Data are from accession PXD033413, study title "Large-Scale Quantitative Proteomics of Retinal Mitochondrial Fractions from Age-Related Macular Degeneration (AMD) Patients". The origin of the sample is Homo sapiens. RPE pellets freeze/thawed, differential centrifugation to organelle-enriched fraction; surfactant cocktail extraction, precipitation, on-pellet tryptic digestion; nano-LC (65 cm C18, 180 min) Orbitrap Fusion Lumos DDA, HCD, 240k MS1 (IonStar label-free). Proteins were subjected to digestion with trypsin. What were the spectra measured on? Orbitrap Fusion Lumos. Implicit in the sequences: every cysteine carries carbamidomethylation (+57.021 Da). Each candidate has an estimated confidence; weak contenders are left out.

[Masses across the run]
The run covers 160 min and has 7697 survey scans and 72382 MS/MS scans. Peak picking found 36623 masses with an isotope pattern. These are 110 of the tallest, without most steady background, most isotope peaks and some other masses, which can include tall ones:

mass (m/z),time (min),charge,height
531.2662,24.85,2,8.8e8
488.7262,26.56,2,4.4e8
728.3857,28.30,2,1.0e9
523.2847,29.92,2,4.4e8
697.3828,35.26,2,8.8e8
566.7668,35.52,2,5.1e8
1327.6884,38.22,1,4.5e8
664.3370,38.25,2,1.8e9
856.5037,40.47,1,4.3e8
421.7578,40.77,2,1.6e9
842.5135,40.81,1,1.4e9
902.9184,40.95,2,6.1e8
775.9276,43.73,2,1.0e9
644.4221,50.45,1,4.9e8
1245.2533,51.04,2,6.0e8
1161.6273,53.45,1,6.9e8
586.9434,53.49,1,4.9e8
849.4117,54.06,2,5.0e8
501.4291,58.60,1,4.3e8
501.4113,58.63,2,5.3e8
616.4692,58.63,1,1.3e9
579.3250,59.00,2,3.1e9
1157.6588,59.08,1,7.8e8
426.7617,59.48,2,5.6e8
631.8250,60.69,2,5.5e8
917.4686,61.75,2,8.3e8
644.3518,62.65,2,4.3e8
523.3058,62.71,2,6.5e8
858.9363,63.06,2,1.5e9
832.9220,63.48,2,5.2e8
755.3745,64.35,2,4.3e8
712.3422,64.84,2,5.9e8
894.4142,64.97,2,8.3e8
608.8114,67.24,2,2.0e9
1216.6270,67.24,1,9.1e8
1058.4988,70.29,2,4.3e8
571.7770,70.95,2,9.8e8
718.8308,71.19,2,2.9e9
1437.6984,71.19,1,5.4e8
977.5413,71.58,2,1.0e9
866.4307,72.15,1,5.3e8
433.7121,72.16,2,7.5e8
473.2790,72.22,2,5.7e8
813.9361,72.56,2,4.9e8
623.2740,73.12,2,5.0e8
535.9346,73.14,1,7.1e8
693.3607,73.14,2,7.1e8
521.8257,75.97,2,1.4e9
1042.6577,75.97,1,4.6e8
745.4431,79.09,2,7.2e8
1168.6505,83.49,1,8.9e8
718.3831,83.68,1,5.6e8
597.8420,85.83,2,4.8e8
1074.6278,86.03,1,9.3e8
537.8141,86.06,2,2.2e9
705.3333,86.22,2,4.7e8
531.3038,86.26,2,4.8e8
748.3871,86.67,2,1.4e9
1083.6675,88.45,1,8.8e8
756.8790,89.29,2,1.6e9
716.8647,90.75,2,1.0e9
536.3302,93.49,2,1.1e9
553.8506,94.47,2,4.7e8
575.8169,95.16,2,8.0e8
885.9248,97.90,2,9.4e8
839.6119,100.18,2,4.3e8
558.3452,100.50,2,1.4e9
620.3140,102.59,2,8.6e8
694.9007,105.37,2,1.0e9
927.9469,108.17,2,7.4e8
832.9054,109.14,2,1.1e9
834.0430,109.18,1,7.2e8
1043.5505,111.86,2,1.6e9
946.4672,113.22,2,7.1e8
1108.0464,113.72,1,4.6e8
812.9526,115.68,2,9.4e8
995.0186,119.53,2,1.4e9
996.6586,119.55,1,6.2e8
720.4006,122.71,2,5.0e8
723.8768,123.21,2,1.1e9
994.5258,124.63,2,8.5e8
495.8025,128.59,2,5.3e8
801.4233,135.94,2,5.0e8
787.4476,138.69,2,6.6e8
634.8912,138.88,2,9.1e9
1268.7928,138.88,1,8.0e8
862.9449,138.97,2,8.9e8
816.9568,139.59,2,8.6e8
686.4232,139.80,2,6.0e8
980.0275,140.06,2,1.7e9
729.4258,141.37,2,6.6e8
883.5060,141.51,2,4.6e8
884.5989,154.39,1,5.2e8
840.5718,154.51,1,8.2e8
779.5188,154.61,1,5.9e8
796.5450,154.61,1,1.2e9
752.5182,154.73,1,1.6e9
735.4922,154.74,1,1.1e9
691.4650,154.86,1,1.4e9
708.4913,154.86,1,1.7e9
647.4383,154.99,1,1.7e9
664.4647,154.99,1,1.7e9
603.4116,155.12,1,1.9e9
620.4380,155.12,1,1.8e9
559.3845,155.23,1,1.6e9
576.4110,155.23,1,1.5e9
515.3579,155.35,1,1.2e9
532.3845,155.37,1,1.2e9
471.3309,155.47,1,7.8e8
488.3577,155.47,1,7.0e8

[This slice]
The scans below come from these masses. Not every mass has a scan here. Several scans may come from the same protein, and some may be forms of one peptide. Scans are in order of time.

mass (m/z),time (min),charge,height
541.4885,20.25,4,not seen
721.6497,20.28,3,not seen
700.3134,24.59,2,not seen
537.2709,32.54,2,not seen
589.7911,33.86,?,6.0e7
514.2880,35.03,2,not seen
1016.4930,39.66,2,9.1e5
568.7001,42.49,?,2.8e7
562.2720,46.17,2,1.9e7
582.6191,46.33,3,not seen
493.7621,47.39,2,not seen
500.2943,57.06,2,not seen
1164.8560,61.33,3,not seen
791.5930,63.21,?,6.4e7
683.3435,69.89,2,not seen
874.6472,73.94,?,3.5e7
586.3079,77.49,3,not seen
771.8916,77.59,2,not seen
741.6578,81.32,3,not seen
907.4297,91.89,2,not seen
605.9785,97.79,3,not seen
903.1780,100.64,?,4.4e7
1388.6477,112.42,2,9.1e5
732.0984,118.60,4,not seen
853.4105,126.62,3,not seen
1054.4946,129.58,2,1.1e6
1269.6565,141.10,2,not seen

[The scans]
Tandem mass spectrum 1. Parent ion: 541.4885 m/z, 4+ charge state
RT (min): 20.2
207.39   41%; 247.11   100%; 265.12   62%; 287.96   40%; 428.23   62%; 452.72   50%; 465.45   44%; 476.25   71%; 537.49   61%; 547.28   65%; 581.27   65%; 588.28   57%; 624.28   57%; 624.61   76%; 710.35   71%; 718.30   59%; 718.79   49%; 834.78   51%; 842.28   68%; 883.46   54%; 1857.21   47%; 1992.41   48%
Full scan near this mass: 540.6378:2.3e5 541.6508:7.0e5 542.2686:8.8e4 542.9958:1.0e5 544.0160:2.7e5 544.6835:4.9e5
Proposed sequence: EYEGHEDKAAEGHYASQNK (90%)
Peak labels:
476.25	y4
547.28	y5
710.35	y6
452.72	y8++
588.28	y11++
581.27	y16+++
624.28	y17+++
842.28	b7-H2O
718.30	b13-H2O++
718.79	b13-NH3++
265.12	a2
624.61	y17+++ 13C

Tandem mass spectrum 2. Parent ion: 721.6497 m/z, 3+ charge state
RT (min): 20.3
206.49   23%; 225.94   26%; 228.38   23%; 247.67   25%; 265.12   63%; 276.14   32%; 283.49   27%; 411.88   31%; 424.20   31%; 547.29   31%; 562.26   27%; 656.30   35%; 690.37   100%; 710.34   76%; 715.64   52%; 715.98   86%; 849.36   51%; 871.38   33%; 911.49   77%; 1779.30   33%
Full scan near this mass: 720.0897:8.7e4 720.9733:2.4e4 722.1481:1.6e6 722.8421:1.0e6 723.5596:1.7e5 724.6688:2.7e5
Proposed sequence: EYEGHEDKAAEGHYASQNK (60%) / anything else (40%)
Peak labels:
547.29	y5
710.34	y6
424.20	y7++
265.12	a2
715.64	precursor-H2O+++
715.98	precursor-NH3+++

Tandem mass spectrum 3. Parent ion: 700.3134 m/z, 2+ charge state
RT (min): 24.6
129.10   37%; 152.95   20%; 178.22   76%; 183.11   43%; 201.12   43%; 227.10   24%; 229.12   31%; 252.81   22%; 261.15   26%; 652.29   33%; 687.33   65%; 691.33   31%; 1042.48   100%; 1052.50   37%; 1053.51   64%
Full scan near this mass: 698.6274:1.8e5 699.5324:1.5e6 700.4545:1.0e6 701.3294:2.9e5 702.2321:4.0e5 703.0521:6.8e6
Proposed sequence: EVEPEEPEAENK (90%)
Peak labels:
261.15	y2
687.33	y6
1042.48	y9
229.12	b2
129.10	y1-H2O
201.12	a2
227.10	int. EP

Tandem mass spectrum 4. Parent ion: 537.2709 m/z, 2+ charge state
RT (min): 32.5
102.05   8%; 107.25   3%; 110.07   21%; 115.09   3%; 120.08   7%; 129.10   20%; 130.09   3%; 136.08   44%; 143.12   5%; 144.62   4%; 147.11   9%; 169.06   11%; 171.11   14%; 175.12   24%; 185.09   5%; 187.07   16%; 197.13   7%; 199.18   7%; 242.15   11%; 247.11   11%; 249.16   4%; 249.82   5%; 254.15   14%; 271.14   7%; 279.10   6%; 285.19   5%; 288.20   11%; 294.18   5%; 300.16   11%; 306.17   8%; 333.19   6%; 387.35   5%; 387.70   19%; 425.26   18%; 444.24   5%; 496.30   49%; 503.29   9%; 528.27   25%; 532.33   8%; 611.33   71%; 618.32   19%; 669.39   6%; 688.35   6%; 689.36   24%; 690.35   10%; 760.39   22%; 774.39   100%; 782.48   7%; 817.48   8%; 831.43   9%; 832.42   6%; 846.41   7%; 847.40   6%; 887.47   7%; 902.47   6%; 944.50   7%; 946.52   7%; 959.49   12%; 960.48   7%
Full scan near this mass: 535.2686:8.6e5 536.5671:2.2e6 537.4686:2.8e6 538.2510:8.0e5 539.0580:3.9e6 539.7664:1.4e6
Proposed sequence: EGIYDAHIR (99%)
Peak labels:
175.12	y1
288.20	y2
425.26	y3
496.30	y4
611.33	y5
306.17	y5++
774.39	y6
387.70	y6++
887.47	y7
444.24	y7++
944.50	y8
187.07	b2
300.16	b3
169.06	b2-H2O
102.05	a1
528.27	precursor-H2O++
143.12	int. GI-CO
171.11	int. GI
279.10	int. YD
110.07	imm. H
136.08	imm. Y

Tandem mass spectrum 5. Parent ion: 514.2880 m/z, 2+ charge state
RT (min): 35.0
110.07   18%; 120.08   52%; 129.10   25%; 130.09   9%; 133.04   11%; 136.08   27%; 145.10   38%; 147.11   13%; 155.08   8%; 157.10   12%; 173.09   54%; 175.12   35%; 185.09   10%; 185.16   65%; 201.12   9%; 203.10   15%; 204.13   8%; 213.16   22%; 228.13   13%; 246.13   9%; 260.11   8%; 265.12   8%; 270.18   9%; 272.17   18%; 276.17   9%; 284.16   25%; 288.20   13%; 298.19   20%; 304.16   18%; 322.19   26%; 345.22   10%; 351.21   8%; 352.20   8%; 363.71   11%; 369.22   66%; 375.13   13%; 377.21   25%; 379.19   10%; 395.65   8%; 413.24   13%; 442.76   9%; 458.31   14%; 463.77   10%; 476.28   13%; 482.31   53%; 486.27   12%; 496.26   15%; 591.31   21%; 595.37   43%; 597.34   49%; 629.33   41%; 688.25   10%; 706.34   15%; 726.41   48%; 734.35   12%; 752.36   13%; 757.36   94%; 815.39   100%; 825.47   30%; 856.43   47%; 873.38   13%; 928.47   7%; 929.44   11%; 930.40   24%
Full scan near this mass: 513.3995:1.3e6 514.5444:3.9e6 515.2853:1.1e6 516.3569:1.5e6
Proposed sequence: TTVMHLVAR (99%)
Peak labels:
175.12	y1
345.22	y3
458.31	y4
595.37	y5
298.19	y5++
726.41	y6
363.71	y6++
825.47	y7
413.24	y7++
463.77	y8++
203.10	b2
185.09	b2-H2O
284.16	b3-H2O
110.07	imm. H

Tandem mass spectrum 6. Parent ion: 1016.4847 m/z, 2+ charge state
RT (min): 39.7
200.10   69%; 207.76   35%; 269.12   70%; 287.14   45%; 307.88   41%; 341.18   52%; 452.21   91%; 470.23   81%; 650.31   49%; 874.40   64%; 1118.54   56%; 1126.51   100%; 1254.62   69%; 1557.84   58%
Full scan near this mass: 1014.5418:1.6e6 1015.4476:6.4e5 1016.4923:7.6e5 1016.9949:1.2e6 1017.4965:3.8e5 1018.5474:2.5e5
Proposed sequence: QASVTYQKPDKQEEFYA (90%)
Peak labels:
1126.51	y9
1254.62	y10
200.10	b2
287.14	b3
650.31	b6
1118.54	b10
269.12	b3-H2O
470.23	b5-NH3
341.18	int. KPD

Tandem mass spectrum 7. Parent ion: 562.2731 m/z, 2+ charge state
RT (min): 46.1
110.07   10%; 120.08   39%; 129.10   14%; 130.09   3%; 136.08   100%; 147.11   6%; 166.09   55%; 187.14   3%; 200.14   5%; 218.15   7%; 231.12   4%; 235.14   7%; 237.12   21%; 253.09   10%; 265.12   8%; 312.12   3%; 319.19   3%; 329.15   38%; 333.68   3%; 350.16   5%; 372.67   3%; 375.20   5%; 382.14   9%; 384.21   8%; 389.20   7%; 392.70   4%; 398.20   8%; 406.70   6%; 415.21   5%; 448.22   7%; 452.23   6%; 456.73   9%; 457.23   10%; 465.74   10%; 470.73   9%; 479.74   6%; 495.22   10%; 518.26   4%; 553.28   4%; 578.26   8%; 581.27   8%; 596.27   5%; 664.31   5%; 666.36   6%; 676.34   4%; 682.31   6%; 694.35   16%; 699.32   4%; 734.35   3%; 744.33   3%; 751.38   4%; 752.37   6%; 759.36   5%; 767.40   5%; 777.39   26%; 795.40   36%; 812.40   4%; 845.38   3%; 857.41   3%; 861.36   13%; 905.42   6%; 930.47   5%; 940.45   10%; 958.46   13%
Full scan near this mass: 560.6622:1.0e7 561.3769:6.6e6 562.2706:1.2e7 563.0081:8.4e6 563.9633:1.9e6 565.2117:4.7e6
Proposed sequence: AKHDELTYF (99%)
Peak labels:
166.09	y1
329.15	y2
200.14	b2
452.23	b4
581.27	b5
694.35	b6
795.40	b7
398.20	b7++
958.46	b8
479.74	b8++
319.19	b3-H2O
676.34	b6-H2O
777.39	b7-H2O
389.20	b7-H2O++
940.45	b8-H2O
470.73	b8-H2O++
666.36	a6
767.40	a7
930.47	a8
553.28	precursor-H2O++
237.12	int. TY-CO
253.09	int. HD
265.12	int. TY
382.14	int. HDE
495.22	int. HDEL
110.07	imm. H
120.08	imm. F
136.08	imm. Y

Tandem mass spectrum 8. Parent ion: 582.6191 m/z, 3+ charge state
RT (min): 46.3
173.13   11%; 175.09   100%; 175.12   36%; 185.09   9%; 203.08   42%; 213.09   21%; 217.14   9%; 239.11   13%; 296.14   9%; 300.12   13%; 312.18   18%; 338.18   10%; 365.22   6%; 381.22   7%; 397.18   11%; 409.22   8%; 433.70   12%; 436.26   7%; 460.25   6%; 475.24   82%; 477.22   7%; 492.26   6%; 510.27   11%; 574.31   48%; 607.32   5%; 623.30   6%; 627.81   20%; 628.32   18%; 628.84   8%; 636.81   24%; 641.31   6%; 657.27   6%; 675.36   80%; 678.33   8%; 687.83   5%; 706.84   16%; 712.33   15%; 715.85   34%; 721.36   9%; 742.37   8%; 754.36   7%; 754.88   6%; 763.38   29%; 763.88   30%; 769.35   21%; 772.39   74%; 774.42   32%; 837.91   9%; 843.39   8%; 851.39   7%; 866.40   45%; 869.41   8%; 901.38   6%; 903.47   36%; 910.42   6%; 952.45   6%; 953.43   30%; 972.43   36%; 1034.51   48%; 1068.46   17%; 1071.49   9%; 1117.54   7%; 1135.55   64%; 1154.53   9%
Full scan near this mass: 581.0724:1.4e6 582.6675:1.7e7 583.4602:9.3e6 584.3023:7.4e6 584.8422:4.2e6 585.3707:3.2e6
Proposed sequence: AMLGTHTMEVTVYHR (99%)
Peak labels:
175.12	y1
312.18	y2
475.24	y3
574.31	y4
675.36	y5
338.18	y5++
774.42	y6
903.47	y7
1034.51	y8
1135.55	y9
636.81	y10++
715.85	y12++
772.39	y13++
837.91	y14++
203.08	b2
843.39	b8
972.43	b9
1071.49	b10
1117.54	y9-H2O
627.81	y10-H2O++
678.33	y11-H2O++
706.84	y12-H2O++
763.38	y13-H2O++
1154.53	b11-H2O
175.09	a2
239.11	int. TH
296.14	int. GTH
397.18	int. GTHT
409.22	int. LGTH
763.88	y13-H2O++ 13C

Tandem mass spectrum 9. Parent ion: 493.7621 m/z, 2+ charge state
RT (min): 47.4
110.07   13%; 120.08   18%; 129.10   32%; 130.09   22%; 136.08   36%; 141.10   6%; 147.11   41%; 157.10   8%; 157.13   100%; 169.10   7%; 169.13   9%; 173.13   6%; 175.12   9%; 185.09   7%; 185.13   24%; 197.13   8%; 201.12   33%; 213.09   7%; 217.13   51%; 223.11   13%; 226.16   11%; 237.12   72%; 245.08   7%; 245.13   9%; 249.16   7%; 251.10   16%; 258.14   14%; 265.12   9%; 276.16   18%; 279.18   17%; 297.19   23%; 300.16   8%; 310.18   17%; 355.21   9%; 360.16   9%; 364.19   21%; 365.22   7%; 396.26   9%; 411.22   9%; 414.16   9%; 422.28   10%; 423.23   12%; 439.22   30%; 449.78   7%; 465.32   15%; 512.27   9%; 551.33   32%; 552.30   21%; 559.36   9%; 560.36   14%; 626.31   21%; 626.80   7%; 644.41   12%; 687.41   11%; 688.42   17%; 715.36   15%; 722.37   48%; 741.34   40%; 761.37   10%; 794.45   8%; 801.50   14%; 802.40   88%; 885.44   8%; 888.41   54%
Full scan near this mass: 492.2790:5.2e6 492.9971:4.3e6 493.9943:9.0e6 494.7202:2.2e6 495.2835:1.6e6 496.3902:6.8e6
Proposed sequence: ALSYLYEK (99%)
Peak labels:
147.11	y1
276.16	y2
439.22	y3
552.30	y4
715.36	y5
802.40	y6
185.13	b2
129.10	y1-H2O
130.09	y1-NH3
258.14	y2-H2O
157.13	a2
364.19	int. LSY
136.08	imm. Y

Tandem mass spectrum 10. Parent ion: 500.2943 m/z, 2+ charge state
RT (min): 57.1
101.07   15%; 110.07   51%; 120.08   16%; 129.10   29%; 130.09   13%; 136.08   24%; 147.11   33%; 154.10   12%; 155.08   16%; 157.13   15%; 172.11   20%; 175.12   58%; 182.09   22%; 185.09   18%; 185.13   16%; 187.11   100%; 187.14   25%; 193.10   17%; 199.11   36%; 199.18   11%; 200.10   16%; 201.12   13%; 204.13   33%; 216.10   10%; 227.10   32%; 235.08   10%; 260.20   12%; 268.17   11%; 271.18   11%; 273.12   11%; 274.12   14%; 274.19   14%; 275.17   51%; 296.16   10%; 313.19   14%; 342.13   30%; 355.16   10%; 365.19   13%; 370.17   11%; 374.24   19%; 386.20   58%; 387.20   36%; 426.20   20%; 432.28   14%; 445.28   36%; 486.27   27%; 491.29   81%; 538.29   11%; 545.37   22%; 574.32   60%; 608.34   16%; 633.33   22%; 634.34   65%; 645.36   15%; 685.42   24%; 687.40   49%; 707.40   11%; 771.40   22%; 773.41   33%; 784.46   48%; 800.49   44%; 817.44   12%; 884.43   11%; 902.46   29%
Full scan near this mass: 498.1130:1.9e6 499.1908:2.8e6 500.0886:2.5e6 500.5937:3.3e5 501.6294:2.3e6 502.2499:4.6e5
Proposed sequence: QALLEAVAGK (99%)
Peak labels:
147.11	y1
204.13	y2
275.17	y3
374.24	y4
445.28	y5
574.32	y6
687.40	y7
800.49	y8
200.10	b2
313.19	b3
129.10	y1-H2O
130.09	y1-NH3
187.11	y2-NH3
182.09	b2-H2O
296.16	b3-NH3
538.29	b5-NH3
608.34	b6-H2O
707.40	b7-H2O
101.07	a1
172.11	a2
491.29	precursor-H2O++

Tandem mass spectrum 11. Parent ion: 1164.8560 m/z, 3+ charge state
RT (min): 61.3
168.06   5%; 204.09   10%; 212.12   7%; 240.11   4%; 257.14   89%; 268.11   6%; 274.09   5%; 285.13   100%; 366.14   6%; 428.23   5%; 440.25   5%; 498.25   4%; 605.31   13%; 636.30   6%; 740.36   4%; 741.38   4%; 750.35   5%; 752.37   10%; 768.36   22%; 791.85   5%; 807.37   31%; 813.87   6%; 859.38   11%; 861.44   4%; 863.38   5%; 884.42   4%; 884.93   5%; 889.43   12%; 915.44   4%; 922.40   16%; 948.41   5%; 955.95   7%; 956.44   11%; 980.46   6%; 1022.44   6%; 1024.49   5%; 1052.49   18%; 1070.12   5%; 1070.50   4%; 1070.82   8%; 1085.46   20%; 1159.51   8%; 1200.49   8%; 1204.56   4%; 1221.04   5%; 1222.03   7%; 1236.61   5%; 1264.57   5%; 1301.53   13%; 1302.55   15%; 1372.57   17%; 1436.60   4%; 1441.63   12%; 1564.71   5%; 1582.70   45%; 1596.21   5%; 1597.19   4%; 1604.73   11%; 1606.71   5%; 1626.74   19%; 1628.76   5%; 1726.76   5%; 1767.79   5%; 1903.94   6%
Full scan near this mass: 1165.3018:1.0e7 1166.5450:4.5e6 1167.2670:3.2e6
Proposed sequence: HFPEAGIHYPDSTTGDGKPLATDYN[+0.9840]GNCSLEK (90%)
Peak labels:
636.30	y5
750.35	y6
807.37	y7
922.40	y8
1085.46	y9
1200.49	y10
1301.53	y11
1372.57	y12
1582.70	y14
791.85	y14++
1767.79	y16
884.42	y16++
1221.04	y23++
1604.73	y30++
285.13	b2
752.37	b7
889.43	b8
1052.49	b9
1264.57	b11
863.38	b16++
955.95	b18++
1204.56	b23++
1564.71	y14-H2O
1596.21	y30-NH3++
257.14	a2
861.44	a8
605.31	int. PEAGIH
884.93	y16++ 13C

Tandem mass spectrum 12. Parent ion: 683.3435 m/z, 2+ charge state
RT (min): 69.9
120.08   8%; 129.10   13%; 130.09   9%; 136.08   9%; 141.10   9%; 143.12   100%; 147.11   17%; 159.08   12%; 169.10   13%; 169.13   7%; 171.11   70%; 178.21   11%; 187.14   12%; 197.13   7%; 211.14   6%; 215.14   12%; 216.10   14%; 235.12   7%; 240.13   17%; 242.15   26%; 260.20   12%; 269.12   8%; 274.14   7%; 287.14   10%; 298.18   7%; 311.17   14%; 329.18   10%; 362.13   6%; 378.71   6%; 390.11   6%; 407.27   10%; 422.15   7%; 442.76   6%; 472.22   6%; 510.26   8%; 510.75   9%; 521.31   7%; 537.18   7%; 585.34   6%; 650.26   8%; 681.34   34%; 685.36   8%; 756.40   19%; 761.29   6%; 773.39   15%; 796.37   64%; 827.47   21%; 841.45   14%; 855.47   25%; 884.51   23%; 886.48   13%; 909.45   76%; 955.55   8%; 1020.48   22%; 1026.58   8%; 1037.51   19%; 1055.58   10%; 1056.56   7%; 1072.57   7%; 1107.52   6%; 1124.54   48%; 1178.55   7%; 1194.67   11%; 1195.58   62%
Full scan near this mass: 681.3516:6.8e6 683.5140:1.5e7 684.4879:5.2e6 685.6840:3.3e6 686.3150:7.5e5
Proposed sequence: AVASQLDCNFLK (99%)
Peak labels:
147.11	y1
260.20	y2
407.27	y3
521.31	y4
681.34	y5
796.37	y6
909.45	y7
1037.51	y8
1124.54	y9
1195.58	y10
171.11	b2
242.15	b3
329.18	b4
685.36	b7
129.10	y1-H2O
130.09	y1-NH3
1020.48	y8-NH3
510.26	y8-H2O++
1107.52	y9-NH3
1178.55	y10-NH3
311.17	b4-H2O
143.12	a2
159.08	int. AS
216.10	int. SQ
269.12	int. ASQ-H2O
287.14	int. ASQ
390.11	int. DCN
422.15	int. CNF
120.08	imm. F
Likely interfering peptide: KREEAAAVPAAAPDDLALLK, charge 3, m/z 683.71; its peaks: b7 756.40, b8 855.47, y8 884.51, y9 955.55, y10 1026.58, y12 1194.67

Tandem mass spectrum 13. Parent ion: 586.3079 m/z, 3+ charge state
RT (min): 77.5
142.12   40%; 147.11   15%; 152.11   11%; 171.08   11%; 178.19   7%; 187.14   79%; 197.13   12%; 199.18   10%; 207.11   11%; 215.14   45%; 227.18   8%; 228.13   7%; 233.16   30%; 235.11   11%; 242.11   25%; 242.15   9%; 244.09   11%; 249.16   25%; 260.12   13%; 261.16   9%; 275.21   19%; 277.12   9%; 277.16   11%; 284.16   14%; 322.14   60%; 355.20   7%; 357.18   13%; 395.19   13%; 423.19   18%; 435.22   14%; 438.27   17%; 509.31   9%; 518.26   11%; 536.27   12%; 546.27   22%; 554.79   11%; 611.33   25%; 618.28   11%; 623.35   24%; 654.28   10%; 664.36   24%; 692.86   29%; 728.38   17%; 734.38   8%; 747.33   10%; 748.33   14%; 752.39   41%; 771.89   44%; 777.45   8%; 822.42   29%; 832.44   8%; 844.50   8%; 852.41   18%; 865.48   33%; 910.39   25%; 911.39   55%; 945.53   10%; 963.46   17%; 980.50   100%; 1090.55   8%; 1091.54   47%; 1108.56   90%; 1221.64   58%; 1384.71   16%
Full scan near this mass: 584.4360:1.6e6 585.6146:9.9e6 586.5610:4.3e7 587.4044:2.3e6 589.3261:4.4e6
Proposed sequence: ITSAYLQDIENAYKK (99%)
Peak labels:
147.11	y1
275.21	y2
438.27	y3
509.31	y4
623.35	y5
752.39	y6
865.48	y7
980.50	y8
1108.56	y9
554.79	y9++
1221.64	y10
611.33	y10++
1384.71	y11
692.86	y11++
728.38	y12++
771.89	y13++
822.42	y14++
215.14	b2
536.27	b5
734.38	y6-H2O
1090.55	y9-H2O
1091.54	y9-NH3
546.27	y9-NH3++
197.13	b2-H2O
284.16	b3-H2O
355.20	b4-H2O
518.26	b5-H2O
187.14	a2
207.11	int. AY-CO
235.11	int. AY
242.11	int. TSA-H2O
242.15	int. LQ
244.09	int. QD
249.16	int. YL-CO
260.12	int. TSA
277.16	int. YL
322.14	int. SAY
357.18	int. LQD
423.19	int. TSAY
435.22	int. SAYL

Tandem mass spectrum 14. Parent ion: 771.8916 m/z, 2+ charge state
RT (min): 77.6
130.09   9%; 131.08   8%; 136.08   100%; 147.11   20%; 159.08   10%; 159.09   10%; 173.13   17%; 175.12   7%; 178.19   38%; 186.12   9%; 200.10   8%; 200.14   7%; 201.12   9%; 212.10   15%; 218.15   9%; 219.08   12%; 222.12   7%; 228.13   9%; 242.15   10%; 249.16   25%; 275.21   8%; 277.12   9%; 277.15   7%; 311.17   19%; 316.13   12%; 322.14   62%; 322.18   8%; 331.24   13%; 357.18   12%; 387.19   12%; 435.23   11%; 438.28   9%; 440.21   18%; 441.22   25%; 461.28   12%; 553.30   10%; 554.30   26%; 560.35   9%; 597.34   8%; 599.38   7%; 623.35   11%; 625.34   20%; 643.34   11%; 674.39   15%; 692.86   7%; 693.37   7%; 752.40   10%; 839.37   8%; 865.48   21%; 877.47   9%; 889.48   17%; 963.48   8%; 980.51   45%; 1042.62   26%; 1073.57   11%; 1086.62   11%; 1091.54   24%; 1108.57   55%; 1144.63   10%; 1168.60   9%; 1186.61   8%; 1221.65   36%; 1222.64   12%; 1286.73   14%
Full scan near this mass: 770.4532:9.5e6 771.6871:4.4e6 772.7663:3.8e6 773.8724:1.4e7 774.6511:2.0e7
Against scan 13, this peptide measures about 214.13 Da lighter. Shared peaks include that scan's y3, y5, y6, y7, y8, y9, y10 and y11++. Shifted by that mass: that scan's b5 to 322.14 (b3 here).
Proposed sequence: SAYLQDIENAYKK (99%)
Peak labels:
147.11	y1
275.21	y2
438.28	y3
623.35	y5
752.40	y6
865.48	y7
980.51	y8
1108.57	y9
1221.65	y10
692.86	y11++
159.08	b2
322.14	b3
435.23	b4
130.09	y1-NH3
963.48	y8-NH3
1091.54	y9-NH3
131.08	a2
249.16	int. YL-CO
277.15	int. YL
357.18	int. LQD
136.08	imm. Y
693.37	y11++ 13C

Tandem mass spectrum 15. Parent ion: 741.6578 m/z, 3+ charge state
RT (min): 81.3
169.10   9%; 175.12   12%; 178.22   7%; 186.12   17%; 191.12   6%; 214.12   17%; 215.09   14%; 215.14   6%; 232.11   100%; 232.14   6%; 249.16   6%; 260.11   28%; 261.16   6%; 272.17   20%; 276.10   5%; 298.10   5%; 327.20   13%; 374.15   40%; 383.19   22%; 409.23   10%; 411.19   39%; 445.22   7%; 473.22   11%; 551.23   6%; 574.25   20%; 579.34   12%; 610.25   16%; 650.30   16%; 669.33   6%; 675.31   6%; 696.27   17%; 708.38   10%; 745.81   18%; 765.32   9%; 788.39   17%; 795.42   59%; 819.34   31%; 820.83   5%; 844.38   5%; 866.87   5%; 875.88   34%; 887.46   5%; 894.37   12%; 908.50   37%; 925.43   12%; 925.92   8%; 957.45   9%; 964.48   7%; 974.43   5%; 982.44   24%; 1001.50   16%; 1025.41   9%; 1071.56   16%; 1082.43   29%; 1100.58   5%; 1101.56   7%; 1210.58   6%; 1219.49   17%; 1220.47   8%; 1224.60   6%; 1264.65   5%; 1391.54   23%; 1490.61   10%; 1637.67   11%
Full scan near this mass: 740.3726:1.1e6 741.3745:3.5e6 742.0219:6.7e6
Proposed sequence: CVNVIFVGDHGMEDVTCDR (99%)
Peak labels:
175.12	y1
551.23	y4
650.30	y5
765.32	y6
894.37	y7
1025.41	y8
1082.43	y9
1219.49	y10
610.25	y10++
1391.54	y12
696.27	y12++
1490.61	y13
745.81	y13++
1637.67	y14
819.34	y14++
875.88	y15++
982.44	y17++
260.11	b2
374.15	b3
473.22	b4
232.11	a2
445.22	a4
186.12	int. VN-CO
214.12	int. VN
261.16	int. IF
327.20	int. NVI

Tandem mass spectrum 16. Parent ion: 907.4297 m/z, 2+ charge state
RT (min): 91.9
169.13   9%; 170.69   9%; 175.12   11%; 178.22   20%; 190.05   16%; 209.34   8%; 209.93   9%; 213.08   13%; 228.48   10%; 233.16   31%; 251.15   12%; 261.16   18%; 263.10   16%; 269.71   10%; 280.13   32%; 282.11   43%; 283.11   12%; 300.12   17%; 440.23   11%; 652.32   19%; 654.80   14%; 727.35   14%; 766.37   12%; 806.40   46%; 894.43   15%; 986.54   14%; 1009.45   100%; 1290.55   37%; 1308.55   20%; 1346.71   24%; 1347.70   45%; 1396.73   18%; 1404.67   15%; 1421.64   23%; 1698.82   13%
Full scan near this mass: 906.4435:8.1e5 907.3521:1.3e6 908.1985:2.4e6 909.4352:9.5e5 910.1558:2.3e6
Proposed sequence: HIAQMANQDPDSILFN (99%)
Peak labels:
280.13	y2
251.15	b2
652.32	b6
766.37	b7
894.43	b8
1009.45	b9
1308.55	b12
1421.64	b13
263.10	y2-NH3
1290.55	b12-H2O
282.11	int. PDS-H2O
300.12	int. PDS

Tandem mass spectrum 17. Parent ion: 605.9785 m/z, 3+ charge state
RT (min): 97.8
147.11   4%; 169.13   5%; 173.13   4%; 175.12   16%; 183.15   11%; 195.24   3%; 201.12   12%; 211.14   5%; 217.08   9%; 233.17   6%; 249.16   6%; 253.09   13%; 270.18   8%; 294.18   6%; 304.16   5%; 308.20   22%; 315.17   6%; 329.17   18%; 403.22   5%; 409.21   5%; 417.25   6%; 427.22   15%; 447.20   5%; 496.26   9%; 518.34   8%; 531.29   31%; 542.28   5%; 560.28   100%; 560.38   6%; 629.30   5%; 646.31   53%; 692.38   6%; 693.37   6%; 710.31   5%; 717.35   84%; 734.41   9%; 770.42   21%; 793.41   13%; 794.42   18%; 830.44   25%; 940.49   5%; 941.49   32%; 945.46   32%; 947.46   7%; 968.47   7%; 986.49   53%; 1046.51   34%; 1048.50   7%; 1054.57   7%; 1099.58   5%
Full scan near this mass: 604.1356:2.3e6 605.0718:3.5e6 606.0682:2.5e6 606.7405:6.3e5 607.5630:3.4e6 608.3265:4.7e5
Proposed sequence: DHPPIPITDLADNIER (99%)
Peak labels:
175.12	y1
304.16	y2
417.25	y3
531.29	y4
646.31	y5
717.35	y6
830.44	y7
945.46	y8
1046.51	y9
253.09	b2
447.20	b4
560.28	b5
329.17	b6++
770.42	b7
986.49	b9
1099.58	b10
183.15	int. PI-CO
211.14	int. PI
217.08	int. TD
308.20	int. PPI
427.22	int. PITD
518.34	int. PPIPI

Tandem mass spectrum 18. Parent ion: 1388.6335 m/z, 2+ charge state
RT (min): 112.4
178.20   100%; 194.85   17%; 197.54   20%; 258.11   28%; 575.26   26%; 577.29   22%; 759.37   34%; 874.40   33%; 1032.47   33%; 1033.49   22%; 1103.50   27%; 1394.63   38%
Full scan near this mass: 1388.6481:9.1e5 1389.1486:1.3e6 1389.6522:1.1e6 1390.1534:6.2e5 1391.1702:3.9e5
Proposed sequence: DKEAMALDGTAYQGSSSTCILQETSL (90%)
Peak labels:
577.29	y5
575.26	b5
759.37	b7
874.40	b8
1032.47	b10
1103.50	b11
1394.63	b13
258.11	int. QE

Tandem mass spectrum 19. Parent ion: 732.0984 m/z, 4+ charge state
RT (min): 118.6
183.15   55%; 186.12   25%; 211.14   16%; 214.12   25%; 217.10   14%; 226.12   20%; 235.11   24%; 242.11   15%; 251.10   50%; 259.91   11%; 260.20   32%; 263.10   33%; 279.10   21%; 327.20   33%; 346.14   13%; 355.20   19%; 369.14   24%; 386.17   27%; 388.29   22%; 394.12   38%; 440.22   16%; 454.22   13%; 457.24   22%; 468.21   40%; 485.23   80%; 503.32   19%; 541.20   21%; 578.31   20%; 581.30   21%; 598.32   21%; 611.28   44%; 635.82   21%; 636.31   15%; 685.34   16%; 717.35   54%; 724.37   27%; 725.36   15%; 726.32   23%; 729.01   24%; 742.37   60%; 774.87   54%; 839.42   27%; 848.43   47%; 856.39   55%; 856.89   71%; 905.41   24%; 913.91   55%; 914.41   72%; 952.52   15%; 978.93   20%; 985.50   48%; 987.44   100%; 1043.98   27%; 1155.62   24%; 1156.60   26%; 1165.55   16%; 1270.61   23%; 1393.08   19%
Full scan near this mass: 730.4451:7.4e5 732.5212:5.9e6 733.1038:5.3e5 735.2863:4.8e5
Proposed sequence: N[+0.9840]GVNVISGPIFDYDYDGLHDTEDKIK (80%) / NGVN[+0.9840]VISGPIFDYDYDGLHDTEDKIK (10%)
Peak labels for the first candidate:
260.20	y2
388.29	y3
503.32	y4
848.43	y7
985.50	y8
1155.62	y10
578.31	y10++
1270.61	y11
635.82	y11++
717.35	y12++
774.87	y13++
856.39	y14++
913.91	y15++
987.44	y16++
1043.98	y17++
386.17	b4
485.23	b5
598.32	b6
685.34	b7
742.37	b8
839.42	b9
952.52	b10
905.41	y15-NH3++
978.93	y16-NH3++
369.14	b4-NH3
468.21	b5-NH3
581.30	b6-NH3
724.37	b8-H2O
725.36	b8-NH3
457.24	a5
183.15	int. PI-CO
186.12	int. VN-CO
211.14	int. PI
214.12	int. VN
235.11	int. FD-CO
242.11	int. SGP
251.10	int. DY-CO
263.10	int. FD
279.10	int. DY
327.20	int. NVI
355.20	int. ISGP
394.12	int. DYD
541.20	int. FDYD
856.89	y14++ 13C
914.41	y15++ 13C

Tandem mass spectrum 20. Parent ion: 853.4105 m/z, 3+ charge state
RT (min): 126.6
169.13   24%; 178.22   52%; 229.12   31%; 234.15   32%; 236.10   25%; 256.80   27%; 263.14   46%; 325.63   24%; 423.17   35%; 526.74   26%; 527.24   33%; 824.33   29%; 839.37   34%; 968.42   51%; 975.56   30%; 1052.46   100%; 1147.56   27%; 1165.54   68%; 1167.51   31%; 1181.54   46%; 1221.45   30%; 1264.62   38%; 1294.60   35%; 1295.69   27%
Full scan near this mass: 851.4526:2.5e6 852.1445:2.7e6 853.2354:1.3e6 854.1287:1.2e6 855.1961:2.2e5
Proposed sequence: SHLGAEN[+0.9840]NIDLVLNVEDFDVESK (45%) / SHLGAENN[+0.9840]IDLVLNVEDFDVESK (35%) / anything else (20%)
Peak labels for the first candidate:
234.15	y2
839.37	y7
968.42	y8
1181.54	y10
1294.60	y11
1052.46	b10
526.74	b10++
1165.54	b11
1264.62	b12
229.12	int. ID
527.24	b10++ 13C

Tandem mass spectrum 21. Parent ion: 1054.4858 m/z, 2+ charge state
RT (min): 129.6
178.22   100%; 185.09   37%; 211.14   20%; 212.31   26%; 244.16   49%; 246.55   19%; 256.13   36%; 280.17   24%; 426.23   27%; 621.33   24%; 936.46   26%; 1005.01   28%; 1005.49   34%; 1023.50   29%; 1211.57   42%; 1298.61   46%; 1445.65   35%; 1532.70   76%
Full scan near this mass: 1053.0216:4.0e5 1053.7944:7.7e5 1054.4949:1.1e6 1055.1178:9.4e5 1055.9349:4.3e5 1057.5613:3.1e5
Proposed sequence: YDPSISFSGMSLSDTMTLR (90%)
Peak labels:
621.33	y5
936.46	y8
1023.50	y9
1211.57	y11
1298.61	y12
1445.65	y13
1532.70	y14
1005.49	y9-H2O
185.09	int. PS

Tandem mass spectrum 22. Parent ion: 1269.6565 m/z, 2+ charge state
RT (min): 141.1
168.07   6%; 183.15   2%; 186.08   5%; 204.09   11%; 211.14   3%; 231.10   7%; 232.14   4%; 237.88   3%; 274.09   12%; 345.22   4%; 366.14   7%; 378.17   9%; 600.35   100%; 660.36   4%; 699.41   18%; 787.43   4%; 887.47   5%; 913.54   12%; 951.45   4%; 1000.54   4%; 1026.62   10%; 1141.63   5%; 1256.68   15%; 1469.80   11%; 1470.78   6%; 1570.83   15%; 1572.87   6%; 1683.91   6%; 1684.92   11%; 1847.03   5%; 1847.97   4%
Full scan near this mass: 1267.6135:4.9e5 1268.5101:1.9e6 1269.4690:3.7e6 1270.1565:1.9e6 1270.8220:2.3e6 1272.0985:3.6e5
Proposed sequence: TEFLSNYLTNVDDITLVPGTLGR (99%)
Peak labels:
232.14	y2
345.22	y3
600.35	y6
699.41	y7
913.54	y9
1026.62	y10
1256.68	y12
1469.80	y14
1570.83	y15
1683.91	y16
231.10	b2
378.17	b3
951.45	b8-NH3

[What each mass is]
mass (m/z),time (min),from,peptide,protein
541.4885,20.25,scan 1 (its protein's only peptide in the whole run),EYEGHEDKAAEGHYASQNK,AMOTL1 (rests on one peptide)
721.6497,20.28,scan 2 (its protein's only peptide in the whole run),EYEGHEDKAAEGHYASQNK (uncertain),"AMOTL1, if the peptide is right (rests on one peptide)"
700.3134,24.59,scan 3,EVEPEEPEAENK,LONP1
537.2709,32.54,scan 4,EGIYDAHIR,CLCN5
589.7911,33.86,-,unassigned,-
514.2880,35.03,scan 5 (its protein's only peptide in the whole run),TTVMHLVAR,UBL3 (rests on one peptide)
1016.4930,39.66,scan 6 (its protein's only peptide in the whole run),QASVTYQKPDKQEEFYA,SDC3 (rests on one peptide)
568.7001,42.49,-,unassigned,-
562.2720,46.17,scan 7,AKHDELTYF,CSTB
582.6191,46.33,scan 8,AMLGTHTMEVTVYHR,PMEL
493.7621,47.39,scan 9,ALSYLYEK,KYAT3
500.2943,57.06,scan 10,QALLEAVAGK,TRAPPC12
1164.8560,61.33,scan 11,HFPEAGIHYPDSTTGDGKPLATDYN[+0.9840]GNCSLEK,NDUFA10
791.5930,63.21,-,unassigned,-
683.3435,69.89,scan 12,AVASQLDCNFLK,PSMC6
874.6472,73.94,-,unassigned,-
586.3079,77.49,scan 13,ITSAYLQDIENAYKK,NDUFA10
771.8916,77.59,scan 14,SAYLQDIENAYKK,NDUFA10
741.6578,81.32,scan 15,CVNVIFVGDHGMEDVTCDR,ENPP2
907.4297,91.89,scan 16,HIAQMANQDPDSILFN,CLCN5
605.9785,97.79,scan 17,DHPPIPITDLADNIER,PTPRF
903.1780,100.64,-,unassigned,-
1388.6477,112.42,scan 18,DKEAMALDGTAYQGSSSTCILQETSL,SLC5A6
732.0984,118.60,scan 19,N[+0.9840]GVNVISGPIFDYDYDGLHDTEDKIK (site uncertain),ENPP2
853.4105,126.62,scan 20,SHLGAEN[+0.9840]NIDLVLNVEDFDVESK (only a guess),"CLPTM1L, if the peptide is right"
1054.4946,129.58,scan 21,YDPSISFSGMSLSDTMTLR,CRYBG1
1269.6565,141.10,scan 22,TEFLSNYLTNVDDITLVPGTLGR,ENPP2

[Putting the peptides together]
- Scans 4 and 16: 2 peptides of H(+)/Cl(-) exchange transporter 5 (CLCN5, P51795). These scans cover residues 625-633 and 801-816 of its 816 residues.
- Scans 11, 13 and 14: 3 peptides of NADH dehydrogenase [ubiquinone] 1 alpha subcomplex subunit 10, mitochondrial (NDUFA10, O95299). These scans cover residues 85-116 and 229-243 of its 355 residues.
- Scans 15, 19 and 22: 3 peptides of Autotaxin (ENPP2, Q13822). These scans cover residues 351-392 and 729-754 of its 863 residues.